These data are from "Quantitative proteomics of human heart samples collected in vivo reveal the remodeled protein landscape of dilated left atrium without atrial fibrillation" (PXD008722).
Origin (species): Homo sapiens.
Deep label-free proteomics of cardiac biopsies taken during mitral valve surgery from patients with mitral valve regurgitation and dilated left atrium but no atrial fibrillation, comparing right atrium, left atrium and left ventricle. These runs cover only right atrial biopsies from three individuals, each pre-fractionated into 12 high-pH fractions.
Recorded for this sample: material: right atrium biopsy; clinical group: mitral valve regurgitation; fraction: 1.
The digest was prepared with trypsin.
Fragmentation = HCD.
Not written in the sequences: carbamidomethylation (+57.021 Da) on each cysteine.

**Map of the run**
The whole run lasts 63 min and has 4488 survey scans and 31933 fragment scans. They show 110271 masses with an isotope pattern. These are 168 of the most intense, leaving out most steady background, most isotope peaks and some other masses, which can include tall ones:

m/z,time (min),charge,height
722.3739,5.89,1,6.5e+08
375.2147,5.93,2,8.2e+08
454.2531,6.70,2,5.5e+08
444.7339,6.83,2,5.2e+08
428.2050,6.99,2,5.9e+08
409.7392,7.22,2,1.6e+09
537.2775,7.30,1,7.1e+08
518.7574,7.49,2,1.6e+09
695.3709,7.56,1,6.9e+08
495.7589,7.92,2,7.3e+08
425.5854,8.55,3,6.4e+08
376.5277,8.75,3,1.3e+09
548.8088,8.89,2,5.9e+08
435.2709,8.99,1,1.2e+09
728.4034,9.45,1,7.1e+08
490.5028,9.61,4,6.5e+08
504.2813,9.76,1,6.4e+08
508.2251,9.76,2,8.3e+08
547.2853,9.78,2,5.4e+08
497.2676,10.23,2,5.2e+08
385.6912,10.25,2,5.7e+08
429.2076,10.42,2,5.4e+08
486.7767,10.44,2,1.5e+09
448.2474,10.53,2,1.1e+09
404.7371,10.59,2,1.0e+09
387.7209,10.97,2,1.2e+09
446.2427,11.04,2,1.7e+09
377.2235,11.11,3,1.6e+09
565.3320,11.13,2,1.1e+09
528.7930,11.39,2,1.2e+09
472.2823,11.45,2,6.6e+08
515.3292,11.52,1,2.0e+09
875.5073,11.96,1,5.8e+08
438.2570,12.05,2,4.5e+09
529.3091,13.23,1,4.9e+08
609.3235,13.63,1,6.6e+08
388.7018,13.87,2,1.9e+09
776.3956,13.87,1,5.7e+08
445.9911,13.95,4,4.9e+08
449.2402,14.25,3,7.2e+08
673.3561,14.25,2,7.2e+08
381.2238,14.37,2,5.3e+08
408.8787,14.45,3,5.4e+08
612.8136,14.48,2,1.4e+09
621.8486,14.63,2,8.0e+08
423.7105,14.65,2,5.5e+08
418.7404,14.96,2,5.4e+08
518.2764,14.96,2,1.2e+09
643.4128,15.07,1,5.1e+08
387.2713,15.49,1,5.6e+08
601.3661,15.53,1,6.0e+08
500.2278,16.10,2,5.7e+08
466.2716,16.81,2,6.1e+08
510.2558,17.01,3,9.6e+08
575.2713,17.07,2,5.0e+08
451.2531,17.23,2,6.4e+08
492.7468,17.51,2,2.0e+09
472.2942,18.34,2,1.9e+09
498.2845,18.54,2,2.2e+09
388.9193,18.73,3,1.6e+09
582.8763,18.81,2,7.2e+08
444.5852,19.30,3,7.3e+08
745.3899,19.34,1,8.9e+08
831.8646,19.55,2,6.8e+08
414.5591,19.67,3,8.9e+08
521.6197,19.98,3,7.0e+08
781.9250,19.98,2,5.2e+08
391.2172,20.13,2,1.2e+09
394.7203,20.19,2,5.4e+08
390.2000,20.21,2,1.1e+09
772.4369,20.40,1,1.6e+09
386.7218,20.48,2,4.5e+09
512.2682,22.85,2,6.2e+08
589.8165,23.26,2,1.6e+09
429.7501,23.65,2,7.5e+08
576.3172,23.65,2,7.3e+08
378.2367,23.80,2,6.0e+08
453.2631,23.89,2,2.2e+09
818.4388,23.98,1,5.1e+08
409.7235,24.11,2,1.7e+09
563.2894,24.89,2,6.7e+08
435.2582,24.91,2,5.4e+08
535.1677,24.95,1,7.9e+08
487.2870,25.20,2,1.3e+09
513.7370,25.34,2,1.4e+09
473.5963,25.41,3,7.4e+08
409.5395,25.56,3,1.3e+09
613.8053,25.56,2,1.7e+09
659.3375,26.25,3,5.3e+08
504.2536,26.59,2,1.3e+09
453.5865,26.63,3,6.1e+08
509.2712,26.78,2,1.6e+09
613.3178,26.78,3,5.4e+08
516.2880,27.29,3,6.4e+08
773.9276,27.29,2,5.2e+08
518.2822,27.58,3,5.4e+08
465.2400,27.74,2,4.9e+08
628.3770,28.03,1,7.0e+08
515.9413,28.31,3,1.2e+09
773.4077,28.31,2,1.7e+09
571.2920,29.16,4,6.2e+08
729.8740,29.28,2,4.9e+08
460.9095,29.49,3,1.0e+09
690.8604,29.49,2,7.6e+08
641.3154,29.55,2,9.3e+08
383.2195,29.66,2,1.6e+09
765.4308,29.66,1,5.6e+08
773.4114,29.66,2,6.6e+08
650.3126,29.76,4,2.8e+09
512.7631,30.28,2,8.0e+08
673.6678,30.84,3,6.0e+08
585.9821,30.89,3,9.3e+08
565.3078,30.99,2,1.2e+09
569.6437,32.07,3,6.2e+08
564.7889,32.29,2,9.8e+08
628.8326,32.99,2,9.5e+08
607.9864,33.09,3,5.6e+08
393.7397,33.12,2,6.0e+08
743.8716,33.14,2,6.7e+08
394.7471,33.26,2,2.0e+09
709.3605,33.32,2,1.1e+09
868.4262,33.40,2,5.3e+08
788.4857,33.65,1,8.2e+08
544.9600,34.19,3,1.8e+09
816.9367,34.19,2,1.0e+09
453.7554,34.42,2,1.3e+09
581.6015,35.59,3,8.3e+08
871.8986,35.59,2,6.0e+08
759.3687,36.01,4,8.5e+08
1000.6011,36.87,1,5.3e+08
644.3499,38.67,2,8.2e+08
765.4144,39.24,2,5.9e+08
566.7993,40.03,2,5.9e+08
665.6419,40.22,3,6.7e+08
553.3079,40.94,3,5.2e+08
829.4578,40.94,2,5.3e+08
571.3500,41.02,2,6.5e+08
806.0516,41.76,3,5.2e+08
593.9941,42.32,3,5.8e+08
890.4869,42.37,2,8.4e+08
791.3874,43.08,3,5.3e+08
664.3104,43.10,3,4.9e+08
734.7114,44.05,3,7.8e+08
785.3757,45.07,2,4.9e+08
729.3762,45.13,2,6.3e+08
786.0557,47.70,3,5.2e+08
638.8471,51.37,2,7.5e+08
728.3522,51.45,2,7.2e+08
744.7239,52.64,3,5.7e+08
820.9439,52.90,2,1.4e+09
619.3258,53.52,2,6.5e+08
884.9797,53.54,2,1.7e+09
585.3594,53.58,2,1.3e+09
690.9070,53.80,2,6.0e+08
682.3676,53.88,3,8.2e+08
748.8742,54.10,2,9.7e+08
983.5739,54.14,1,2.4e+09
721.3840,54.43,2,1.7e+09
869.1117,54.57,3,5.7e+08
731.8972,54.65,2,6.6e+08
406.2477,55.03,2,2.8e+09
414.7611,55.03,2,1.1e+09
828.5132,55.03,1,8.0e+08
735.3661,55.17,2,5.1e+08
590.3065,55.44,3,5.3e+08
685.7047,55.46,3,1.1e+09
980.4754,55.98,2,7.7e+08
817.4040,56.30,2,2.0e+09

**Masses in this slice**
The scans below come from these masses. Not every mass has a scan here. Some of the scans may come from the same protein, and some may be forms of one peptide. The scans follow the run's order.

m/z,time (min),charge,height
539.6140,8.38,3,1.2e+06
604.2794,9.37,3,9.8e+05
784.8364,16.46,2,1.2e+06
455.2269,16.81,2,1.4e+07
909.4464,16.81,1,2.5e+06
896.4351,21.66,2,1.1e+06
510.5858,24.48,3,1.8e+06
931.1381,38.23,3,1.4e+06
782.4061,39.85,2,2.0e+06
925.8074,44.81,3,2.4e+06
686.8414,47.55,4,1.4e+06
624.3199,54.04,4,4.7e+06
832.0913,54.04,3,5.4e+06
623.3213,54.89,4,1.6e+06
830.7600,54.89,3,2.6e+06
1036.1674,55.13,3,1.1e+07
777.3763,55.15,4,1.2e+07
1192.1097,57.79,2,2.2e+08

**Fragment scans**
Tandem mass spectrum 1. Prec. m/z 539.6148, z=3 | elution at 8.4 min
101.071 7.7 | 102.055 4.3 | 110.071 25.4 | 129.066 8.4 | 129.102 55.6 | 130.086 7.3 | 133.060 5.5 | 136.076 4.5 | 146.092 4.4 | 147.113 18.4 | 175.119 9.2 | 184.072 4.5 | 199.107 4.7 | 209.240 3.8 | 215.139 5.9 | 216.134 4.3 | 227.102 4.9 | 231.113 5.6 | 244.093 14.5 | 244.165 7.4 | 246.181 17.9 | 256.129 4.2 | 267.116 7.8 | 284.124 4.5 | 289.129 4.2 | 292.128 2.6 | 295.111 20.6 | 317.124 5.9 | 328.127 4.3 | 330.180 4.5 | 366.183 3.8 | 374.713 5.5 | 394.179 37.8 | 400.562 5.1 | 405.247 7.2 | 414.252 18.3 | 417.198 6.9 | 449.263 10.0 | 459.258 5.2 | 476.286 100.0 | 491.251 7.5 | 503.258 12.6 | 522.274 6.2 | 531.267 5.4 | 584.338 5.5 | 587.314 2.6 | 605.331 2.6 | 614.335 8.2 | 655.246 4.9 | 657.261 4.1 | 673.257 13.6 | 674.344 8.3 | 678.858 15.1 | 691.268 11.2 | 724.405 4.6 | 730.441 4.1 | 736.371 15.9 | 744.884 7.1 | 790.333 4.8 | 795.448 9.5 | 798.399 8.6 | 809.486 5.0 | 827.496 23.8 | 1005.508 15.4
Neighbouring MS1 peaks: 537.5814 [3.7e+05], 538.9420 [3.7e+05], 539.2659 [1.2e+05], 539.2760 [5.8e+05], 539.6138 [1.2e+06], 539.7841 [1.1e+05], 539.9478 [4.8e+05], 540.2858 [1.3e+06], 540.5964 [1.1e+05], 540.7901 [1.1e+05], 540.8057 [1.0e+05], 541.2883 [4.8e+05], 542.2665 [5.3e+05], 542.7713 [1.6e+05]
Top candidate: H[Oxidation]YEGSTVPEKKTPK
How sure: possible, 40%
Lower-ranked matches: other, possible, 60%
Fragment annotation:
102.055 → imm. E
110.071 → imm. H
129.102 → y1-H2O
130.086 → y1-NH3
136.076 → imm. Y
147.113 → y1
244.165 → y2
289.129 → a2
317.124 → b2
405.247 → y7-H2O^2+
414.252 → y7^2+
584.338 → int. PEKKT
673.257 → b6-H2O
691.268 → b6
730.441 → y6
790.333 → b7
809.486 → y7-H2O
827.496 → y7

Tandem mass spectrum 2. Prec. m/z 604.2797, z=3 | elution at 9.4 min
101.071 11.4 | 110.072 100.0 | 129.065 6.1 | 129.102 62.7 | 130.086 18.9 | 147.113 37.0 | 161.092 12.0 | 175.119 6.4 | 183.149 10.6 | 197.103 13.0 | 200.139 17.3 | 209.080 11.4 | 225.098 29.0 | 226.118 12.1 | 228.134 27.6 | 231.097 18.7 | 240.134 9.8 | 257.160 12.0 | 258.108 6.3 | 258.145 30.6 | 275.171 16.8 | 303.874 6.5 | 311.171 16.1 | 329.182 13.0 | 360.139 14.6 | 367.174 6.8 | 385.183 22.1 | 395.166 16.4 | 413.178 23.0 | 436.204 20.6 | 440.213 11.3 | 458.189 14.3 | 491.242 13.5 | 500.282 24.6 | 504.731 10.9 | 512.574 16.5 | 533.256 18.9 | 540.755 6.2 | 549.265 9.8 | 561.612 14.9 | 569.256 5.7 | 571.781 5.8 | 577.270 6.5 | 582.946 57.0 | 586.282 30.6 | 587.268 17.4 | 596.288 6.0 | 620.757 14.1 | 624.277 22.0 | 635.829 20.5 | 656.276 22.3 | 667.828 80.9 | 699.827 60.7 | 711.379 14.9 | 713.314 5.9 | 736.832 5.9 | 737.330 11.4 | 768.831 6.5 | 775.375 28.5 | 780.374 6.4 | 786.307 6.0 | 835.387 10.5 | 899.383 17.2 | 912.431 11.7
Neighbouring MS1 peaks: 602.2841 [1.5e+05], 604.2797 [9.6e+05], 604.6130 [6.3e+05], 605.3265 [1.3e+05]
Top candidate: TSSHPEM[Oxidation]LHGM[Oxidation]APQQK
How sure: confident, 99%
Fragment annotation:
101.071 → imm. Q
110.072 → imm. H
129.102 → y1-H2O
130.086 → y1-NH3
147.113 → y1
161.092 → a2
257.160 → y2-H2O
258.108 → b3-H2O
258.145 → y2-NH3
275.171 → y2
385.183 → a4
395.166 → b4-H2O
413.178 → b4
500.282 → y4
512.574 → y13^3+
582.946 → prec-CH4SO^3+
620.757 → b11^2+
624.277 → int. PEM[Oxidation]LH
656.276 → b12^2+
667.828 → y12-CH4SO^2+
699.827 → y12^2+
711.379 → y7-CH4SO
768.831 → b14^2+
775.375 → y7
786.307 → b7
899.383 → b8
912.431 → y8

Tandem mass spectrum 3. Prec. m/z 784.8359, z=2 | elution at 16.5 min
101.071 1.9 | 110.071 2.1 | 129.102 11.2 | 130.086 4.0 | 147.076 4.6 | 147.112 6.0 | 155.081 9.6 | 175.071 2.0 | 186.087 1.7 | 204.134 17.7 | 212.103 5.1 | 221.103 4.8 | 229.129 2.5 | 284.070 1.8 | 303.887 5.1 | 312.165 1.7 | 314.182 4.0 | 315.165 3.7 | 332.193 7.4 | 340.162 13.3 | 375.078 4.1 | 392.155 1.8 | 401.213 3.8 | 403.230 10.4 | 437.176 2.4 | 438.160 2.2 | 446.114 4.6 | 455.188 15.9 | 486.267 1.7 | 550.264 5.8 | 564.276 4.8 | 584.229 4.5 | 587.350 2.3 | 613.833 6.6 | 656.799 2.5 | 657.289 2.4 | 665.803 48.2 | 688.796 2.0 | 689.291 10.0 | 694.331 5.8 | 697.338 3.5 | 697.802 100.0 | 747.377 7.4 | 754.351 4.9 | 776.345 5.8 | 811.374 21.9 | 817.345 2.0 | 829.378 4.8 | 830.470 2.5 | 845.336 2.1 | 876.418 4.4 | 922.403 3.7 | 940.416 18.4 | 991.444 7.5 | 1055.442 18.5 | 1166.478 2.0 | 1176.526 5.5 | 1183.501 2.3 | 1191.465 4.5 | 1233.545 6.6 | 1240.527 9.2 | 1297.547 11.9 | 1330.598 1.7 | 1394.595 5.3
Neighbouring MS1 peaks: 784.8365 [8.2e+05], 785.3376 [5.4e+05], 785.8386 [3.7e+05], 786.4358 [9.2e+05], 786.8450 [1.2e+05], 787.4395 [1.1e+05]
Top candidate: SSPGGQDEGGFM[Oxidation]AQGK
How sure: confident, 99%
Fragment annotation:
101.071 → imm. Q
129.102 → y1-H2O
130.086 → y1-NH3
147.076 → a2
147.112 → y1
155.081 → int. PG
175.071 → b2
186.087 → int. GQ
204.134 → y2
212.103 → int. PGG
314.182 → y3-H2O
315.165 → y3-NH3
332.193 → y3
340.162 → int. PGGQ
403.230 → y4
455.188 → int. PGGQD
486.267 → y5-CH4SO
550.264 → y5
584.229 → int. PGGQDE
665.803 → y14-CH4SO^2+
688.796 → y14-H2O^2+
689.291 → y14-NH3^2+
697.338 → y6
697.802 → y14^2+
747.377 → y8-CH4SO
754.351 → y7
811.374 → y8
876.418 → y9-CH4SO
922.403 → y9-H2O
940.416 → y9
991.444 → y10-CH4SO
1055.442 → y10
1166.478 → y11-NH3
1176.526 → y12-CH4SO
1183.501 → y11
1233.545 → y13-CH4SO
1240.527 → y12
1297.547 → y13
1330.598 → y14-CH4SO
1394.595 → y14

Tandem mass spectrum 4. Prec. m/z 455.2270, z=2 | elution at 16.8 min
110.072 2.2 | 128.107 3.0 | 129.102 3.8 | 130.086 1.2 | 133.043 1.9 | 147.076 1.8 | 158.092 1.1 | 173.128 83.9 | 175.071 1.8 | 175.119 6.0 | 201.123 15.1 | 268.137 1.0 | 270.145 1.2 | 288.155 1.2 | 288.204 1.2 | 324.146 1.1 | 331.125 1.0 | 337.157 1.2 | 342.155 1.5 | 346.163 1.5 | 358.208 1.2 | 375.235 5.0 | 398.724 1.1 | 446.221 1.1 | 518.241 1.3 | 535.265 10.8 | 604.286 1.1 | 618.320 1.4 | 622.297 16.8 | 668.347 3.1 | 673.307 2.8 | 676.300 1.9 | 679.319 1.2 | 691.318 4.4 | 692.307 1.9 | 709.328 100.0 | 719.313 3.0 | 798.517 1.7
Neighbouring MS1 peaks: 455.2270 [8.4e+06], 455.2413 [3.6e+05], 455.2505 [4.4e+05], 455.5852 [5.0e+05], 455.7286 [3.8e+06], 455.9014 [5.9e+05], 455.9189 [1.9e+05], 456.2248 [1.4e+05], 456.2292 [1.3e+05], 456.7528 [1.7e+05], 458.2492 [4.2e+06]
Top candidate: SLSSCSLR
How sure: confident, 99%
Fragment annotation:
133.043 → imm. C(cam)
147.076 → int. SS-CO
158.092 → y1-NH3
173.128 → a2
175.071 → int. SS
175.119 → y1
201.123 → b2
268.137 → y4^2+
270.145 → b3-H2O
288.155 → b3
288.204 → y2
346.163 → y6-H2O^2+
358.208 → y3-NH3
375.235 → y3
446.221 → prec-H2O^2+
518.241 → y4-NH3
535.265 → y4
604.286 → y5-H2O
622.297 → y5
691.318 → y6-H2O
692.307 → y6-NH3
709.328 → y6

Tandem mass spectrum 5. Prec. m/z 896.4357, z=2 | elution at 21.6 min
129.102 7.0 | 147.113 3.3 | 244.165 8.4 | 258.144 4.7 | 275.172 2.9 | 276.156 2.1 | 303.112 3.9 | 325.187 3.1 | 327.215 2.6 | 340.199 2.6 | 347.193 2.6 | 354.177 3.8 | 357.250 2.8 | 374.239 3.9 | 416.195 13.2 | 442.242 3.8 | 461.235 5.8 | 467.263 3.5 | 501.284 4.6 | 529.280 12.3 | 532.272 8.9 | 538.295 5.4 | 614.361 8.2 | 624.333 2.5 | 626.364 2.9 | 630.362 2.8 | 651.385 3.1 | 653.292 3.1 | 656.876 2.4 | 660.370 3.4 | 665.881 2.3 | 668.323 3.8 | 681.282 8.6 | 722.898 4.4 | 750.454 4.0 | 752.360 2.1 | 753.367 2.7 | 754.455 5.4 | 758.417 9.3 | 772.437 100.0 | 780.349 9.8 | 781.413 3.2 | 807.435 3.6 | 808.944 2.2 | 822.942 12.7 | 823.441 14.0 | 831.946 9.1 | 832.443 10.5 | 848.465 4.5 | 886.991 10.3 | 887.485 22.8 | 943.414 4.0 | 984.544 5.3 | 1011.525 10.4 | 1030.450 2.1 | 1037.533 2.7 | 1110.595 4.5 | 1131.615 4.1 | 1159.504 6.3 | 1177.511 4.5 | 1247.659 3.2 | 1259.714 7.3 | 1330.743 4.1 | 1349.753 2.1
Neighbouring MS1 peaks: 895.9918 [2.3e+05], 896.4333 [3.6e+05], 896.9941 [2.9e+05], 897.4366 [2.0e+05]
Top candidate: VGEEEHVYSFPNKQK with an M+1 precursor
How sure: probable, 90%
Fragment annotation:
129.102 → a2
147.113 → y1
258.144 → a3
275.172 → y2
340.199 → int. PNK
614.361 → y5
624.333 → y10^2+
653.292 → a6
681.282 → b6
752.360 → a7
753.367 → y12^2+
780.349 → b7
848.465 → y7
943.414 → b8
1011.525 → y8
1030.450 → b9
1110.595 → y9
1159.504 → b10-H2O
1177.511 → b10
1247.659 → y10

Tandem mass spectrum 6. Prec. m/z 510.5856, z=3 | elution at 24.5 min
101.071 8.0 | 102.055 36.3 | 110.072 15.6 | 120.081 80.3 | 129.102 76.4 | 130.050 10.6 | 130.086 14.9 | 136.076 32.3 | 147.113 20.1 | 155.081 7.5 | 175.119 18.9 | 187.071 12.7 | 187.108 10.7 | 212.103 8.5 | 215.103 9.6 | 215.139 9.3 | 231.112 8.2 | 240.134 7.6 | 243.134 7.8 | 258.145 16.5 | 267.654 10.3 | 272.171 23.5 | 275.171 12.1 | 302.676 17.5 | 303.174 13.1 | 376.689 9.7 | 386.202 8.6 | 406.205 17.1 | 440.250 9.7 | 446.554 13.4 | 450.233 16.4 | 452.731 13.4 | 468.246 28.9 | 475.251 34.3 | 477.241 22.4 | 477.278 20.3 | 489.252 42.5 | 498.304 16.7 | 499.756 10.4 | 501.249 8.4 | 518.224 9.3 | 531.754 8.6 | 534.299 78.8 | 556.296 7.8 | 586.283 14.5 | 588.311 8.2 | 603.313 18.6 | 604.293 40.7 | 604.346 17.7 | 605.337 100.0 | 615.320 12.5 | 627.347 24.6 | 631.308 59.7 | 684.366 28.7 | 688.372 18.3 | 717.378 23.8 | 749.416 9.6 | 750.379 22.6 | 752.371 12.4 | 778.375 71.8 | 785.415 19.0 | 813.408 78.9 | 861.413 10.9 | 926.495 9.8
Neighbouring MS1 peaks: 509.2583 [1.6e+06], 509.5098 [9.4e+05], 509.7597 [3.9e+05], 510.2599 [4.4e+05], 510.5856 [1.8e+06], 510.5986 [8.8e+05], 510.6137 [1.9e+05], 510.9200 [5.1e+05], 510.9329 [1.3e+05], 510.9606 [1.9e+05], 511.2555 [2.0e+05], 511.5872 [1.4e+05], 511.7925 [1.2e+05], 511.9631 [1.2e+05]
Top candidate: [Gln->pyro-Glu]-QDKIYFM[Oxidation]AGSSRK
How sure: confident, 99%
Fragment annotation:
101.071 → imm. Q
120.081 → imm. F
129.102 → y1-H2O
130.086 → y1-NH3
136.076 → imm. Y
147.113 → y1
267.654 → y5^2+
303.174 → y6^2+
376.689 → y7^2+
440.250 → a4
468.246 → b4
477.278 → y4
489.252 → prec-CH4SO^3+
499.756 → y9-CH4SO^2+
531.754 → y9^2+
534.299 → y5
588.311 → y6-NH3
603.313 → a5
605.337 → y6
631.308 → b5
688.372 → y7-CH4SO
750.379 → a6
752.371 → y7
778.375 → b6
861.413 → b7-CH4SO

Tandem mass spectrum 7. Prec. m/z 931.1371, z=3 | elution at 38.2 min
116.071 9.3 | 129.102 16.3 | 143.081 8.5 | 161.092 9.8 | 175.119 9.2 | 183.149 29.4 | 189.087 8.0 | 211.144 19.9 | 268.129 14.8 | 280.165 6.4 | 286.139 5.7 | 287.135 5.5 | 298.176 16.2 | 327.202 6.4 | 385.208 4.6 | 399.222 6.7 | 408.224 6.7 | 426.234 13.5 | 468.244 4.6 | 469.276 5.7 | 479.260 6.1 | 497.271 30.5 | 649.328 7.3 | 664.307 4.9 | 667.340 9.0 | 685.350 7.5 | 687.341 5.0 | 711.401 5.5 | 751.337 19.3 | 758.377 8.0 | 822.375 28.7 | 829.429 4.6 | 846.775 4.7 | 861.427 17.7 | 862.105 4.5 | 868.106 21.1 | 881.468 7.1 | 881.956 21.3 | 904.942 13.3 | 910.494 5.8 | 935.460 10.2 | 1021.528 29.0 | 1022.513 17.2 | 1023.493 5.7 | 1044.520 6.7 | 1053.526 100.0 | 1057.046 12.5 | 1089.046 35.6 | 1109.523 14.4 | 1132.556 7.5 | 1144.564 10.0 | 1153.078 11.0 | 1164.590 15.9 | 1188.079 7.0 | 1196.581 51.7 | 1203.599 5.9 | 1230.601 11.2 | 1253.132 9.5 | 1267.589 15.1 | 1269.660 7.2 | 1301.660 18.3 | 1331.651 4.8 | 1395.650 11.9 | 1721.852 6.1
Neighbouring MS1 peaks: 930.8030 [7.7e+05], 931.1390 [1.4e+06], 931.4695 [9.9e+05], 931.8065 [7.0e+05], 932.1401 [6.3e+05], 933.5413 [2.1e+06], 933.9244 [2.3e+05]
Top candidate: STPLSQAPSLSPTKQASSSLASM[Oxidation]NVER with an M+1 precursor
How sure: confident, 99%
Fragment annotation:
161.092 → a2
175.119 → y1
183.149 → int. PL-CO
189.087 → b2
211.144 → int. PL
268.129 → b3-H2O
280.165 → int. PLS-H2O
286.139 → b3
287.135 → y2-NH3
298.176 → int. PLS
327.202 → int. PTK
385.208 → int. PSLS
399.222 → b4
426.234 → int. PLSQ
497.271 → int. PLSQA
664.307 → y5
667.340 → b7-H2O
685.350 → b7
687.341 → y6-CH4SO
751.337 → y6
758.377 → y7-CH4SO
822.375 → y7
829.429 → y16-CH4SO^2+
861.427 → y16^2+
868.106 → y25^3+
904.942 → y17^2+
935.460 → y8
1021.528 → y20-CH4SO^2+
1044.520 → y20-H2O^2+
1053.526 → y20^2+
1057.046 → y21-CH4SO^2+
1089.046 → y21^2+
1109.523 → y10
1132.556 → y11-CH4SO
1144.564 → y22-NH3^2+
1153.078 → y22^2+
1188.079 → y23-NH3^2+
1203.599 → y12-CH4SO
1253.132 → y24^2+
1267.589 → y12
1269.660 → y25-CH4SO^2+
1301.660 → y25^2+
1331.651 → y13-CH4SO
1395.650 → y13
1721.852 → y16

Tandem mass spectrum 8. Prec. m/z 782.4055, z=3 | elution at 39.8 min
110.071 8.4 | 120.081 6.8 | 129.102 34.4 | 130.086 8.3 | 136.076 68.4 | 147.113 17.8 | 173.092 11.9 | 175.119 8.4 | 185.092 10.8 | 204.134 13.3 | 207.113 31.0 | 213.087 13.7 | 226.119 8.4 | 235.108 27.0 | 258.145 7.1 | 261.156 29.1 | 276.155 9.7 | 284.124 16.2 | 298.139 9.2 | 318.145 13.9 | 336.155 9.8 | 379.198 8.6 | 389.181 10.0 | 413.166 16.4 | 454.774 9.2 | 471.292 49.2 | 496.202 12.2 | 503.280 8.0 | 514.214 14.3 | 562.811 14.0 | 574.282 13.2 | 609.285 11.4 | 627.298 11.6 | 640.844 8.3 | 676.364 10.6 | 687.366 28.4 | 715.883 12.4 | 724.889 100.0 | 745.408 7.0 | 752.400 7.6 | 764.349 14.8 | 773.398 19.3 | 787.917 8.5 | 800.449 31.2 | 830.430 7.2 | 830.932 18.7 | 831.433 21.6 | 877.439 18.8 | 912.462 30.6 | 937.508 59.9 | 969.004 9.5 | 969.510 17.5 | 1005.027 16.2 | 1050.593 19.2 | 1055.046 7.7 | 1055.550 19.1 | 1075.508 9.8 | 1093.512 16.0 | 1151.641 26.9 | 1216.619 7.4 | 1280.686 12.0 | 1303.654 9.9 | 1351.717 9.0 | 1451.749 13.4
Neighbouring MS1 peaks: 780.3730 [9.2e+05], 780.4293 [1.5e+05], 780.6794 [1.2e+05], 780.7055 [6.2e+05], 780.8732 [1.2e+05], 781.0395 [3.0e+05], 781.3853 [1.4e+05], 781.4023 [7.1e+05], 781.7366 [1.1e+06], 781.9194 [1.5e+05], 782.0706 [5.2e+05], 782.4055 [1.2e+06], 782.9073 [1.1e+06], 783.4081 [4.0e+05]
Top candidate: no peptide assigned

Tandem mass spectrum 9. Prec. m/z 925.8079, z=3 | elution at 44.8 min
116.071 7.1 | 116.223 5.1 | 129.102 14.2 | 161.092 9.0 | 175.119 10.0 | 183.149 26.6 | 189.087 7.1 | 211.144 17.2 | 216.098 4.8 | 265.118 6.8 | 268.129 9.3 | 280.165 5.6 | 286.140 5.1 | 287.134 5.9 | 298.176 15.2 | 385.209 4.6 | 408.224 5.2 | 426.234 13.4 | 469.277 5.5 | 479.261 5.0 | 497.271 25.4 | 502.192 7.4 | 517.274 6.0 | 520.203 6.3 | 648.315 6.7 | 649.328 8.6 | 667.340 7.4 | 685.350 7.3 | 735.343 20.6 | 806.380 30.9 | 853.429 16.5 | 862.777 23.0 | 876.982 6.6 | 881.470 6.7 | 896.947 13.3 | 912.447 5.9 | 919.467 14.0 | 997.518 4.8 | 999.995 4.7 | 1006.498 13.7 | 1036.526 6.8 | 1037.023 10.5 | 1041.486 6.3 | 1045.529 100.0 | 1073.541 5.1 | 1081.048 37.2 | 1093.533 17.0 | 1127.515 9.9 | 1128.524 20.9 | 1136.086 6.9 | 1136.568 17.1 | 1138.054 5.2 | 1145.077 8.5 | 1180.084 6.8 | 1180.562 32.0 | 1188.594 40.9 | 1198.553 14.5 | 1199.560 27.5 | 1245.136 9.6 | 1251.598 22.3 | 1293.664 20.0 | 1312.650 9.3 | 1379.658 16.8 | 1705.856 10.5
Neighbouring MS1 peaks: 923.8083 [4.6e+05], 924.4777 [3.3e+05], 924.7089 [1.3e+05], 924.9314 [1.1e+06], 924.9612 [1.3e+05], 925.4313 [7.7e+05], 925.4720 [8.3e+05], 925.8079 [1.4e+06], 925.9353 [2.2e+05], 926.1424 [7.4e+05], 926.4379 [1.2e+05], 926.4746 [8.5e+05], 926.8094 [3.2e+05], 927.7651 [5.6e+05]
Top candidate: STPLSQAPSLSPTKQASSSLASMNVER with an M+1 precursor
How sure: confident, 99%
Fragment annotation:
161.092 → a2
175.119 → y1
183.149 → int. PL-CO
189.087 → b2
211.144 → int. PL
216.098 → int. SQ
268.129 → b3-H2O
280.165 → int. PLS-H2O
286.140 → b3
287.134 → y2-NH3
298.176 → int. PLS
385.209 → int. PSLS
426.234 → int. PLSQ
497.271 → int. PLSQA
517.274 → y4
648.315 → y5
667.340 → b7-H2O
685.350 → b7
735.343 → y6
806.380 → y7
853.429 → y16^2+
862.777 → y25^3+
896.947 → y17^2+
919.467 → y8
1006.498 → y9
1036.526 → y20-H2O^2+
1037.023 → y20-NH3^2+
1045.529 → y20^2+
1081.048 → y21^2+
1093.533 → y10
1136.568 → y22-NH3^2+
1145.077 → y22^2+
1180.084 → y23-NH3^2+
1180.562 → y11
1188.594 → y23^2+
1245.136 → y24^2+
1251.598 → y12
1293.664 → y25^2+
1379.658 → y13
1705.856 → y16

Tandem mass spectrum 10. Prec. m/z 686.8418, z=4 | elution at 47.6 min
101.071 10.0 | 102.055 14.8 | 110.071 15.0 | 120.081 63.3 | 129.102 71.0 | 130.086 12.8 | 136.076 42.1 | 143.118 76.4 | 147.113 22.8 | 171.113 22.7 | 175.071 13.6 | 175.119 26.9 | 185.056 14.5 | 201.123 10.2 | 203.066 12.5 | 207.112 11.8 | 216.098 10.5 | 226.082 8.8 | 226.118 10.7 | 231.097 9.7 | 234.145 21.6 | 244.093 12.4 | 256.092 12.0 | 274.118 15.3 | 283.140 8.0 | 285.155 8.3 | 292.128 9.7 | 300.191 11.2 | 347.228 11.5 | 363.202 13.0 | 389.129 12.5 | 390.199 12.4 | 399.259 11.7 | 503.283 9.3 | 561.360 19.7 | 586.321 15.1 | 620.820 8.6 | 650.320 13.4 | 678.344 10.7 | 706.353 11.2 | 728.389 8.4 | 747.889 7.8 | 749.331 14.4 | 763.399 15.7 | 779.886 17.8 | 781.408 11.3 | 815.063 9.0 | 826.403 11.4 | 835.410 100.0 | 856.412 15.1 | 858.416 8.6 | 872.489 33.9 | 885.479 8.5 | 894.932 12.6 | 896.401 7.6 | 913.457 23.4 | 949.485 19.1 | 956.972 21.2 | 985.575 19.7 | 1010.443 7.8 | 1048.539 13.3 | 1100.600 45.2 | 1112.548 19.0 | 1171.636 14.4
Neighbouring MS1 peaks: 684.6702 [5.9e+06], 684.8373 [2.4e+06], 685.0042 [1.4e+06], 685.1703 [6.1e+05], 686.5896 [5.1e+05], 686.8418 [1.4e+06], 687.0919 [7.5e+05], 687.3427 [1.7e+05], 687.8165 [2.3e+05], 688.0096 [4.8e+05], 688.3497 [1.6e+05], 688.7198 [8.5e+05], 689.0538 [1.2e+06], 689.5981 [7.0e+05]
Top candidate: AVNEQGKEVTEFGNKYWLM[Oxidation]LNEK with an M+1 precursor
How sure: confident, 99%
Fragment annotation:
101.071 → imm. Q
102.055 → imm. E
120.081 → imm. F
129.102 → y1-H2O
130.086 → y1-NH3
136.076 → imm. Y
143.118 → a2
147.113 → y1
171.113 → b2
201.123 → int. VT
216.098 → int. NE-CO
226.082 → int. NE-H2O
231.097 → int. TE
244.093 → int. NE
285.155 → b3
390.199 → y3
503.283 → y4
586.321 → y5-CH4SO
620.820 → y9^2+
650.320 → y5
706.353 → y11^2+
747.889 → y12-CH4SO^2+
763.399 → y6
779.886 → y12^2+
835.410 → y13-H2O^2+
856.412 → b8
858.416 → y21^3+
885.479 → y7-CH4SO
894.932 → y14^2+
949.485 → y7
1048.539 → y8-CH4SO
1112.548 → y8

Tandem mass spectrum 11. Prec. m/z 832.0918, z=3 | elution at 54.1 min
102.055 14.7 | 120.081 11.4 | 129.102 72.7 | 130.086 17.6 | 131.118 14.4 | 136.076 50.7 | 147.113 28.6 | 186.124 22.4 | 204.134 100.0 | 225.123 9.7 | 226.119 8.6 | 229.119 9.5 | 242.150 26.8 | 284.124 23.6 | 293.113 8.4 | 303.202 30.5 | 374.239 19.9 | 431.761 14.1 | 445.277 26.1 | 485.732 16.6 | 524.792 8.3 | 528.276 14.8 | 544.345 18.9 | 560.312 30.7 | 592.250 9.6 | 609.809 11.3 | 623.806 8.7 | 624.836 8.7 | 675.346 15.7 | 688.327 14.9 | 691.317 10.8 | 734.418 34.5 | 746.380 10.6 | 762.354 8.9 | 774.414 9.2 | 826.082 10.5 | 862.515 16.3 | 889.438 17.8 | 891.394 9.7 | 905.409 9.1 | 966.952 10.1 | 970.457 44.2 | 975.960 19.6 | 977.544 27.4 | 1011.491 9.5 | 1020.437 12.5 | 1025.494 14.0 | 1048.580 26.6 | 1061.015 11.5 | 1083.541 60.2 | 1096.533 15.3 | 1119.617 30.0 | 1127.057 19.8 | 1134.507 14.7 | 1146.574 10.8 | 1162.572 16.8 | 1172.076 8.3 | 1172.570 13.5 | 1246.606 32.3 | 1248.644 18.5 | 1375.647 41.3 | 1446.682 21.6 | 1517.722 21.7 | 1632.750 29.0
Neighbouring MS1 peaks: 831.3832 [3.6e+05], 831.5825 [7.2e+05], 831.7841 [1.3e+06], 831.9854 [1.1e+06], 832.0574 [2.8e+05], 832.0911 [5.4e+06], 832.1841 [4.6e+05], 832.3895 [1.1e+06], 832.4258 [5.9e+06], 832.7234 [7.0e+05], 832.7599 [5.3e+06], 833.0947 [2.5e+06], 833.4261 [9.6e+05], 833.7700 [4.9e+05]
Top candidate: LQDNVREDLYEAADKW[Trp->Kynurenin]VAAVGK
How sure: probable, 90%
Fragment annotation:
102.055 → imm. E
129.102 → y1-H2O
130.086 → y1-NH3
136.076 → imm. Y
147.113 → y1
186.124 → y2-H2O
204.134 → y2
225.123 → b2-NH3
229.119 → int. DL
242.150 → b2
293.113 → int. YE
303.202 → y3
374.239 → y4
431.761 → y8^2+
445.277 → y5
485.732 → b8^2+
524.792 → y10^2+
544.345 → y6
560.312 → y11^2+
623.806 → b10^2+
624.836 → y12^2+
688.327 → b11^2+
734.418 → y7
826.082 → prec-H2O^3+
862.515 → y8
966.952 → b16-H2O^2+
970.457 → b8
975.960 → b16^2+
977.544 → y9
1025.494 → b17^2+
1048.580 → y10
1061.015 → b18^2+
1083.541 → b9
1096.533 → b19^2+
1119.617 → y11
1127.057 → y20^2+
1246.606 → b10
1375.647 → b11
1446.682 → b12
1517.722 → b13
1632.750 → b14

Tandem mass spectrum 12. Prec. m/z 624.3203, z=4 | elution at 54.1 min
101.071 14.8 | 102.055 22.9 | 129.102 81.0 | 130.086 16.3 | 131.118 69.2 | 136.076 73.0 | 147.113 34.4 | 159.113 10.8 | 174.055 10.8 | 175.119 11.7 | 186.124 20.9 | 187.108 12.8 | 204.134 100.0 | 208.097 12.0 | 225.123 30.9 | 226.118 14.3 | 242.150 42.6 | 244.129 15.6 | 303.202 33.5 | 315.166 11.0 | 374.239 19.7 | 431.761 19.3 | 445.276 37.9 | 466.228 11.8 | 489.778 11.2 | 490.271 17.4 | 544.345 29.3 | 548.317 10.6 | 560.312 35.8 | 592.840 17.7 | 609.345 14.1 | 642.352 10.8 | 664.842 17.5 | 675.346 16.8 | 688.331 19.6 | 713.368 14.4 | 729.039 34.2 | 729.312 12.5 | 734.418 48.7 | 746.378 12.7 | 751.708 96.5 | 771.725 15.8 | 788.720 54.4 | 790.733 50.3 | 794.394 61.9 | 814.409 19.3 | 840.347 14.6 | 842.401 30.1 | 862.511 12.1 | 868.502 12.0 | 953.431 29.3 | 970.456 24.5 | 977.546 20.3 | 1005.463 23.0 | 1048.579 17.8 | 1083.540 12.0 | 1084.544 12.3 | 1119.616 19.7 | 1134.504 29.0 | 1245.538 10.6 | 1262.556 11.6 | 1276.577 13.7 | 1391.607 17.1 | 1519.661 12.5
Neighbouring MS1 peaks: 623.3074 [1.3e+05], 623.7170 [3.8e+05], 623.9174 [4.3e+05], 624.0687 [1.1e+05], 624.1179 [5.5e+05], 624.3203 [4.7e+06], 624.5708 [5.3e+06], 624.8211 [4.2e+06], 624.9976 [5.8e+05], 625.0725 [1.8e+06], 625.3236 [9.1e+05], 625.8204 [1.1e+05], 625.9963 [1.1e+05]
The same neutral mass as scan 11, in a different charge state and at about the same time. Shared peaks include scan 11's y6, y7, y8, y8^2+, y9, y10, y11 and y11^2+.
Top candidate: LQDNVREDLYEAADKW[Trp->Kynurenin]VAAVGK
How sure: probable, 90%
Fragment annotation:
101.071 → imm. Q
102.055 → imm. E
129.102 → y1-H2O
130.086 → y1-NH3
136.076 → imm. Y
147.113 → y1
186.124 → y2-H2O
187.108 → y2-NH3
204.134 → y2
225.123 → b2-NH3
242.150 → b2
244.129 → int. DK
303.202 → y3
315.166 → int. ADK
374.239 → y4
431.761 → y8^2+
445.276 → y5
544.345 → y6
560.312 → y11^2+
675.346 → y18^3+
688.331 → b11^2+
713.368 → y19^3+
734.418 → y7
751.708 → y20^3+
794.394 → y21^3+
862.511 → y8
953.431 → b8-NH3
970.456 → b8
977.546 → y9
1048.579 → y10
1083.540 → b9
1084.544 → b9 isotope
1119.616 → y11

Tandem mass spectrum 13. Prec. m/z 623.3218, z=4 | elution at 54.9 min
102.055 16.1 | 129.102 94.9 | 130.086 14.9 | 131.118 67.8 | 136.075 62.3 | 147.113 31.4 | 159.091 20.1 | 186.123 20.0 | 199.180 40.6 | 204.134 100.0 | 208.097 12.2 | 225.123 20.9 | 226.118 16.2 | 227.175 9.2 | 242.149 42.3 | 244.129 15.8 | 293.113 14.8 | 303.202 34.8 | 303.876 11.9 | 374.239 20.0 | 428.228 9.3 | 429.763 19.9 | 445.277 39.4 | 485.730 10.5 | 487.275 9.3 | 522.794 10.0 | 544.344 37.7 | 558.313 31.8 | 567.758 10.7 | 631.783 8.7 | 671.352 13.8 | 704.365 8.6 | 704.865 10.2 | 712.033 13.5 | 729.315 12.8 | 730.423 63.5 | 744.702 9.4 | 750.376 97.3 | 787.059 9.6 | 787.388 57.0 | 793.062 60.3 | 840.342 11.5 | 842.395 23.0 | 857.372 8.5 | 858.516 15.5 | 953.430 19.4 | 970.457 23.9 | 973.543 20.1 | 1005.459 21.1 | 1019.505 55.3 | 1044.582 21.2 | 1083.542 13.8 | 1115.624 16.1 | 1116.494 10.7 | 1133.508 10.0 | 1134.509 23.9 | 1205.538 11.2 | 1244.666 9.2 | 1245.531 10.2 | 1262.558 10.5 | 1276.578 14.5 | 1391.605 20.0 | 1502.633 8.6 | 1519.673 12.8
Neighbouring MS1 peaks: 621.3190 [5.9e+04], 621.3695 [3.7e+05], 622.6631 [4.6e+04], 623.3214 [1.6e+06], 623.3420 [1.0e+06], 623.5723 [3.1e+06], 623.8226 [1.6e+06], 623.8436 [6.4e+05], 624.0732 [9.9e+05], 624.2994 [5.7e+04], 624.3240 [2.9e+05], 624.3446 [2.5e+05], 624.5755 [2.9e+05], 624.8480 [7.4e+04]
Against scan 12, the neutral mass is about 3.99 Da lighter. Recurring here: scan 12's b8, b9, y1, y2, y3, y4, y5 and y6. Shifted by that mass, divided by the ion's charge: that scan's y7 to 730.423, y8 to 858.516, y8^2+ to 429.763, y9 to 973.543, y10 to 1044.582.
Top candidate: LQDNVREDLYEAADKWVAAVGK
How sure: confident, 99%
Fragment annotation:
102.055 → imm. E
129.102 → y1-H2O
130.086 → y1-NH3
136.075 → imm. Y
147.113 → y1
159.091 → imm. W
186.123 → y2-H2O
204.134 → y2
225.123 → b2-NH3
242.149 → b2
244.129 → int. DK
293.113 → int. YE
303.202 → y3
374.239 → y4
428.228 → int. WVAA
429.763 → y8^2+
445.277 → y5
485.730 → b8^2+
487.275 → y9^2+
522.794 → y10^2+
544.344 → y6
558.313 → y11^2+
704.365 → y13^2+
704.865 → y13^2+ isotope
712.033 → y19^3+
730.423 → y7
750.376 → y20^3+
793.062 → y21^3+
858.516 → y8
953.430 → b8-NH3
970.457 → b8
973.543 → y9
1044.582 → y10
1083.542 → b9
1115.624 → y11
1244.666 → y12

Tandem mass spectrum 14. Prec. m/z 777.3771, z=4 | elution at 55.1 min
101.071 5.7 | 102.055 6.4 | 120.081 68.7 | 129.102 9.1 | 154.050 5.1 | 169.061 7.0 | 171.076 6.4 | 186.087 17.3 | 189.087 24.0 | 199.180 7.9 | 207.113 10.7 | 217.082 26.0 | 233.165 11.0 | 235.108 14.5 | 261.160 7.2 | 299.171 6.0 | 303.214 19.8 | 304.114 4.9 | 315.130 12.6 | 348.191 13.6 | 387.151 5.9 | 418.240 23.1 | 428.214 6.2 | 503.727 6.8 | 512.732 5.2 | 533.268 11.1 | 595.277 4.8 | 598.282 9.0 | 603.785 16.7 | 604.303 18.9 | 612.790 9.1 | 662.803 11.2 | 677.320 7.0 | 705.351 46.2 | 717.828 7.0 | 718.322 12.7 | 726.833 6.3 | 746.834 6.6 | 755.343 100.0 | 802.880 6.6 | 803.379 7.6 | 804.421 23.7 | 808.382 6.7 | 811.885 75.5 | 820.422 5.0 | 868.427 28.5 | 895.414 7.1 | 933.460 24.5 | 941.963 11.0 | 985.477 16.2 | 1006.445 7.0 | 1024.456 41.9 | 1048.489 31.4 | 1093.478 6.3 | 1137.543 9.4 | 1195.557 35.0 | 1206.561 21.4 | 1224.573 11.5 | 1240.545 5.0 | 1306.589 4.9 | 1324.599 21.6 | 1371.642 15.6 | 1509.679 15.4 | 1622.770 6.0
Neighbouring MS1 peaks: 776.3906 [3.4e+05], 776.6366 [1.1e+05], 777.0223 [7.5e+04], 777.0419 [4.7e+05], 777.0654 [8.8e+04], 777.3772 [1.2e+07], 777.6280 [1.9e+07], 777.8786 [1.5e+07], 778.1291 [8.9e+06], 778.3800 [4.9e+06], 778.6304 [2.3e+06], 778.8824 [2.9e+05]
Top candidate: SESTFKNTEISFILGQEFDEVTADDRK
How sure: confident, 99%
Fragment annotation:
101.071 → imm. Q
102.055 → imm. E
120.081 → imm. F
129.102 → y1-H2O
186.087 → int. GQ
189.087 → a2
207.113 → int. SF-CO
217.082 → b2
233.165 → int. FI-CO
235.108 → int. SF
261.160 → int. FI
299.171 → int. LGQ
303.214 → y2
304.114 → b3
315.130 → int. GQE
348.191 → int. ISF
387.151 → b4-H2O
418.240 → y3
428.214 → int. LGQE
503.727 → b9-H2O^2+
512.732 → b9^2+
533.268 → y4
598.282 → y10^2+
603.785 → b11-H2O^2+
604.303 → y5
612.790 → b11^2+
662.803 → y11^2+
677.320 → b12-H2O^2+
705.351 → y6
717.828 → y12-H2O^2+
718.322 → y12-NH3^2+
726.833 → y12^2+
746.834 → y13-NH3^2+
755.343 → y13^2+
802.880 → y14-H2O^2+
803.379 → y14-NH3^2+
804.421 → y7
811.885 → y14^2+
868.427 → y15^2+
895.414 → b8
933.460 → y8
941.963 → y16^2+
985.477 → y17^2+
1006.445 → b9-H2O
1024.456 → b9
1048.489 → y9
1137.543 → b10
1195.557 → y10
1206.561 → b11-H2O
1224.573 → b11
1306.589 → y11-H2O
1324.599 → y11
1371.642 → b12
1509.679 → y13
1622.770 → y14

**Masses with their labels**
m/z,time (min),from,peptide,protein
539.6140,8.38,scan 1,H[Oxidation]YEGSTVPEKKTPK (only a guess),"HP, if the peptide is right"
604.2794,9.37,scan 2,TSSHPEM[Oxidation]LHGM[Oxidation]APQQK,MLIP
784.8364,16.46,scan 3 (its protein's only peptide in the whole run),SSPGGQDEGGFM[Oxidation]AQGK,PXN (rests on one peptide)
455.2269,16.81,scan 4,SLSSCSLR,MLIP
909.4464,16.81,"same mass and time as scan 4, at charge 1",SLSSCSLR,MLIP
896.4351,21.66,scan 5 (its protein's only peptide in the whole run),VGEEEHVYSFPNKQK with an M+1 precursor,PXN (rests on one peptide)
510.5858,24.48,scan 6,[Gln->pyro-Glu]-QDKIYFM[Oxidation]AGSSRK,HSP90B1
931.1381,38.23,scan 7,STPLSQAPSLSPTKQASSSLASM[Oxidation]NVER with an M+1 precursor,MLIP
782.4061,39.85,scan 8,unassigned,-
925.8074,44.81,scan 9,STPLSQAPSLSPTKQASSSLASMNVER with an M+1 precursor,MLIP
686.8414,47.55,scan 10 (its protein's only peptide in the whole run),AVNEQGKEVTEFGNKYWLM[Oxidation]LNEK with an M+1 precursor,PTGES2 (rests on one peptide)
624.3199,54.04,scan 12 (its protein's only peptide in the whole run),LQDNVREDLYEAADKW[Trp->Kynurenin]VAAVGK,PTGES2 (rests on one peptide)
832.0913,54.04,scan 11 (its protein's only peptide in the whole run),LQDNVREDLYEAADKW[Trp->Kynurenin]VAAVGK,PTGES2 (rests on one peptide)
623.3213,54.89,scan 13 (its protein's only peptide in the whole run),LQDNVREDLYEAADKWVAAVGK,PTGES2 (rests on one peptide)
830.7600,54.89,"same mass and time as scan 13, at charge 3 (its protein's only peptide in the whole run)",LQDNVREDLYEAADKWVAAVGK,PTGES2 (rests on one peptide)
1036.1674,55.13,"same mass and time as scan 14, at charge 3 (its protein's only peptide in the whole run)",SESTFKNTEISFILGQEFDEVTADDRK,FABP4 (rests on one peptide)
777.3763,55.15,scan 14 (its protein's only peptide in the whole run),SESTFKNTEISFILGQEFDEVTADDRK,FABP4 (rests on one peptide)
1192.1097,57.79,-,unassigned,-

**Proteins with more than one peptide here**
- Scans 2, 4, 7 and 9: 3 peptides of Muscular LMNA-interacting protein (MLIP, Q5VWP3). These scans cover residues 197-212, 465-472 and 499-525 of its 993 residues.
- Scans 3 and 5: 2 peptides of Paxillin (PXN, P49023). These scans cover residues 111-125 and 302-317 of its 591 residues.
- Scans 10, 11, 12 and 13: 2 peptides of Prostaglandin E synthase 2 (PTGES2, Q9H7Z7). These scans cover residues 194-216 and 299-320 of its 377 residues.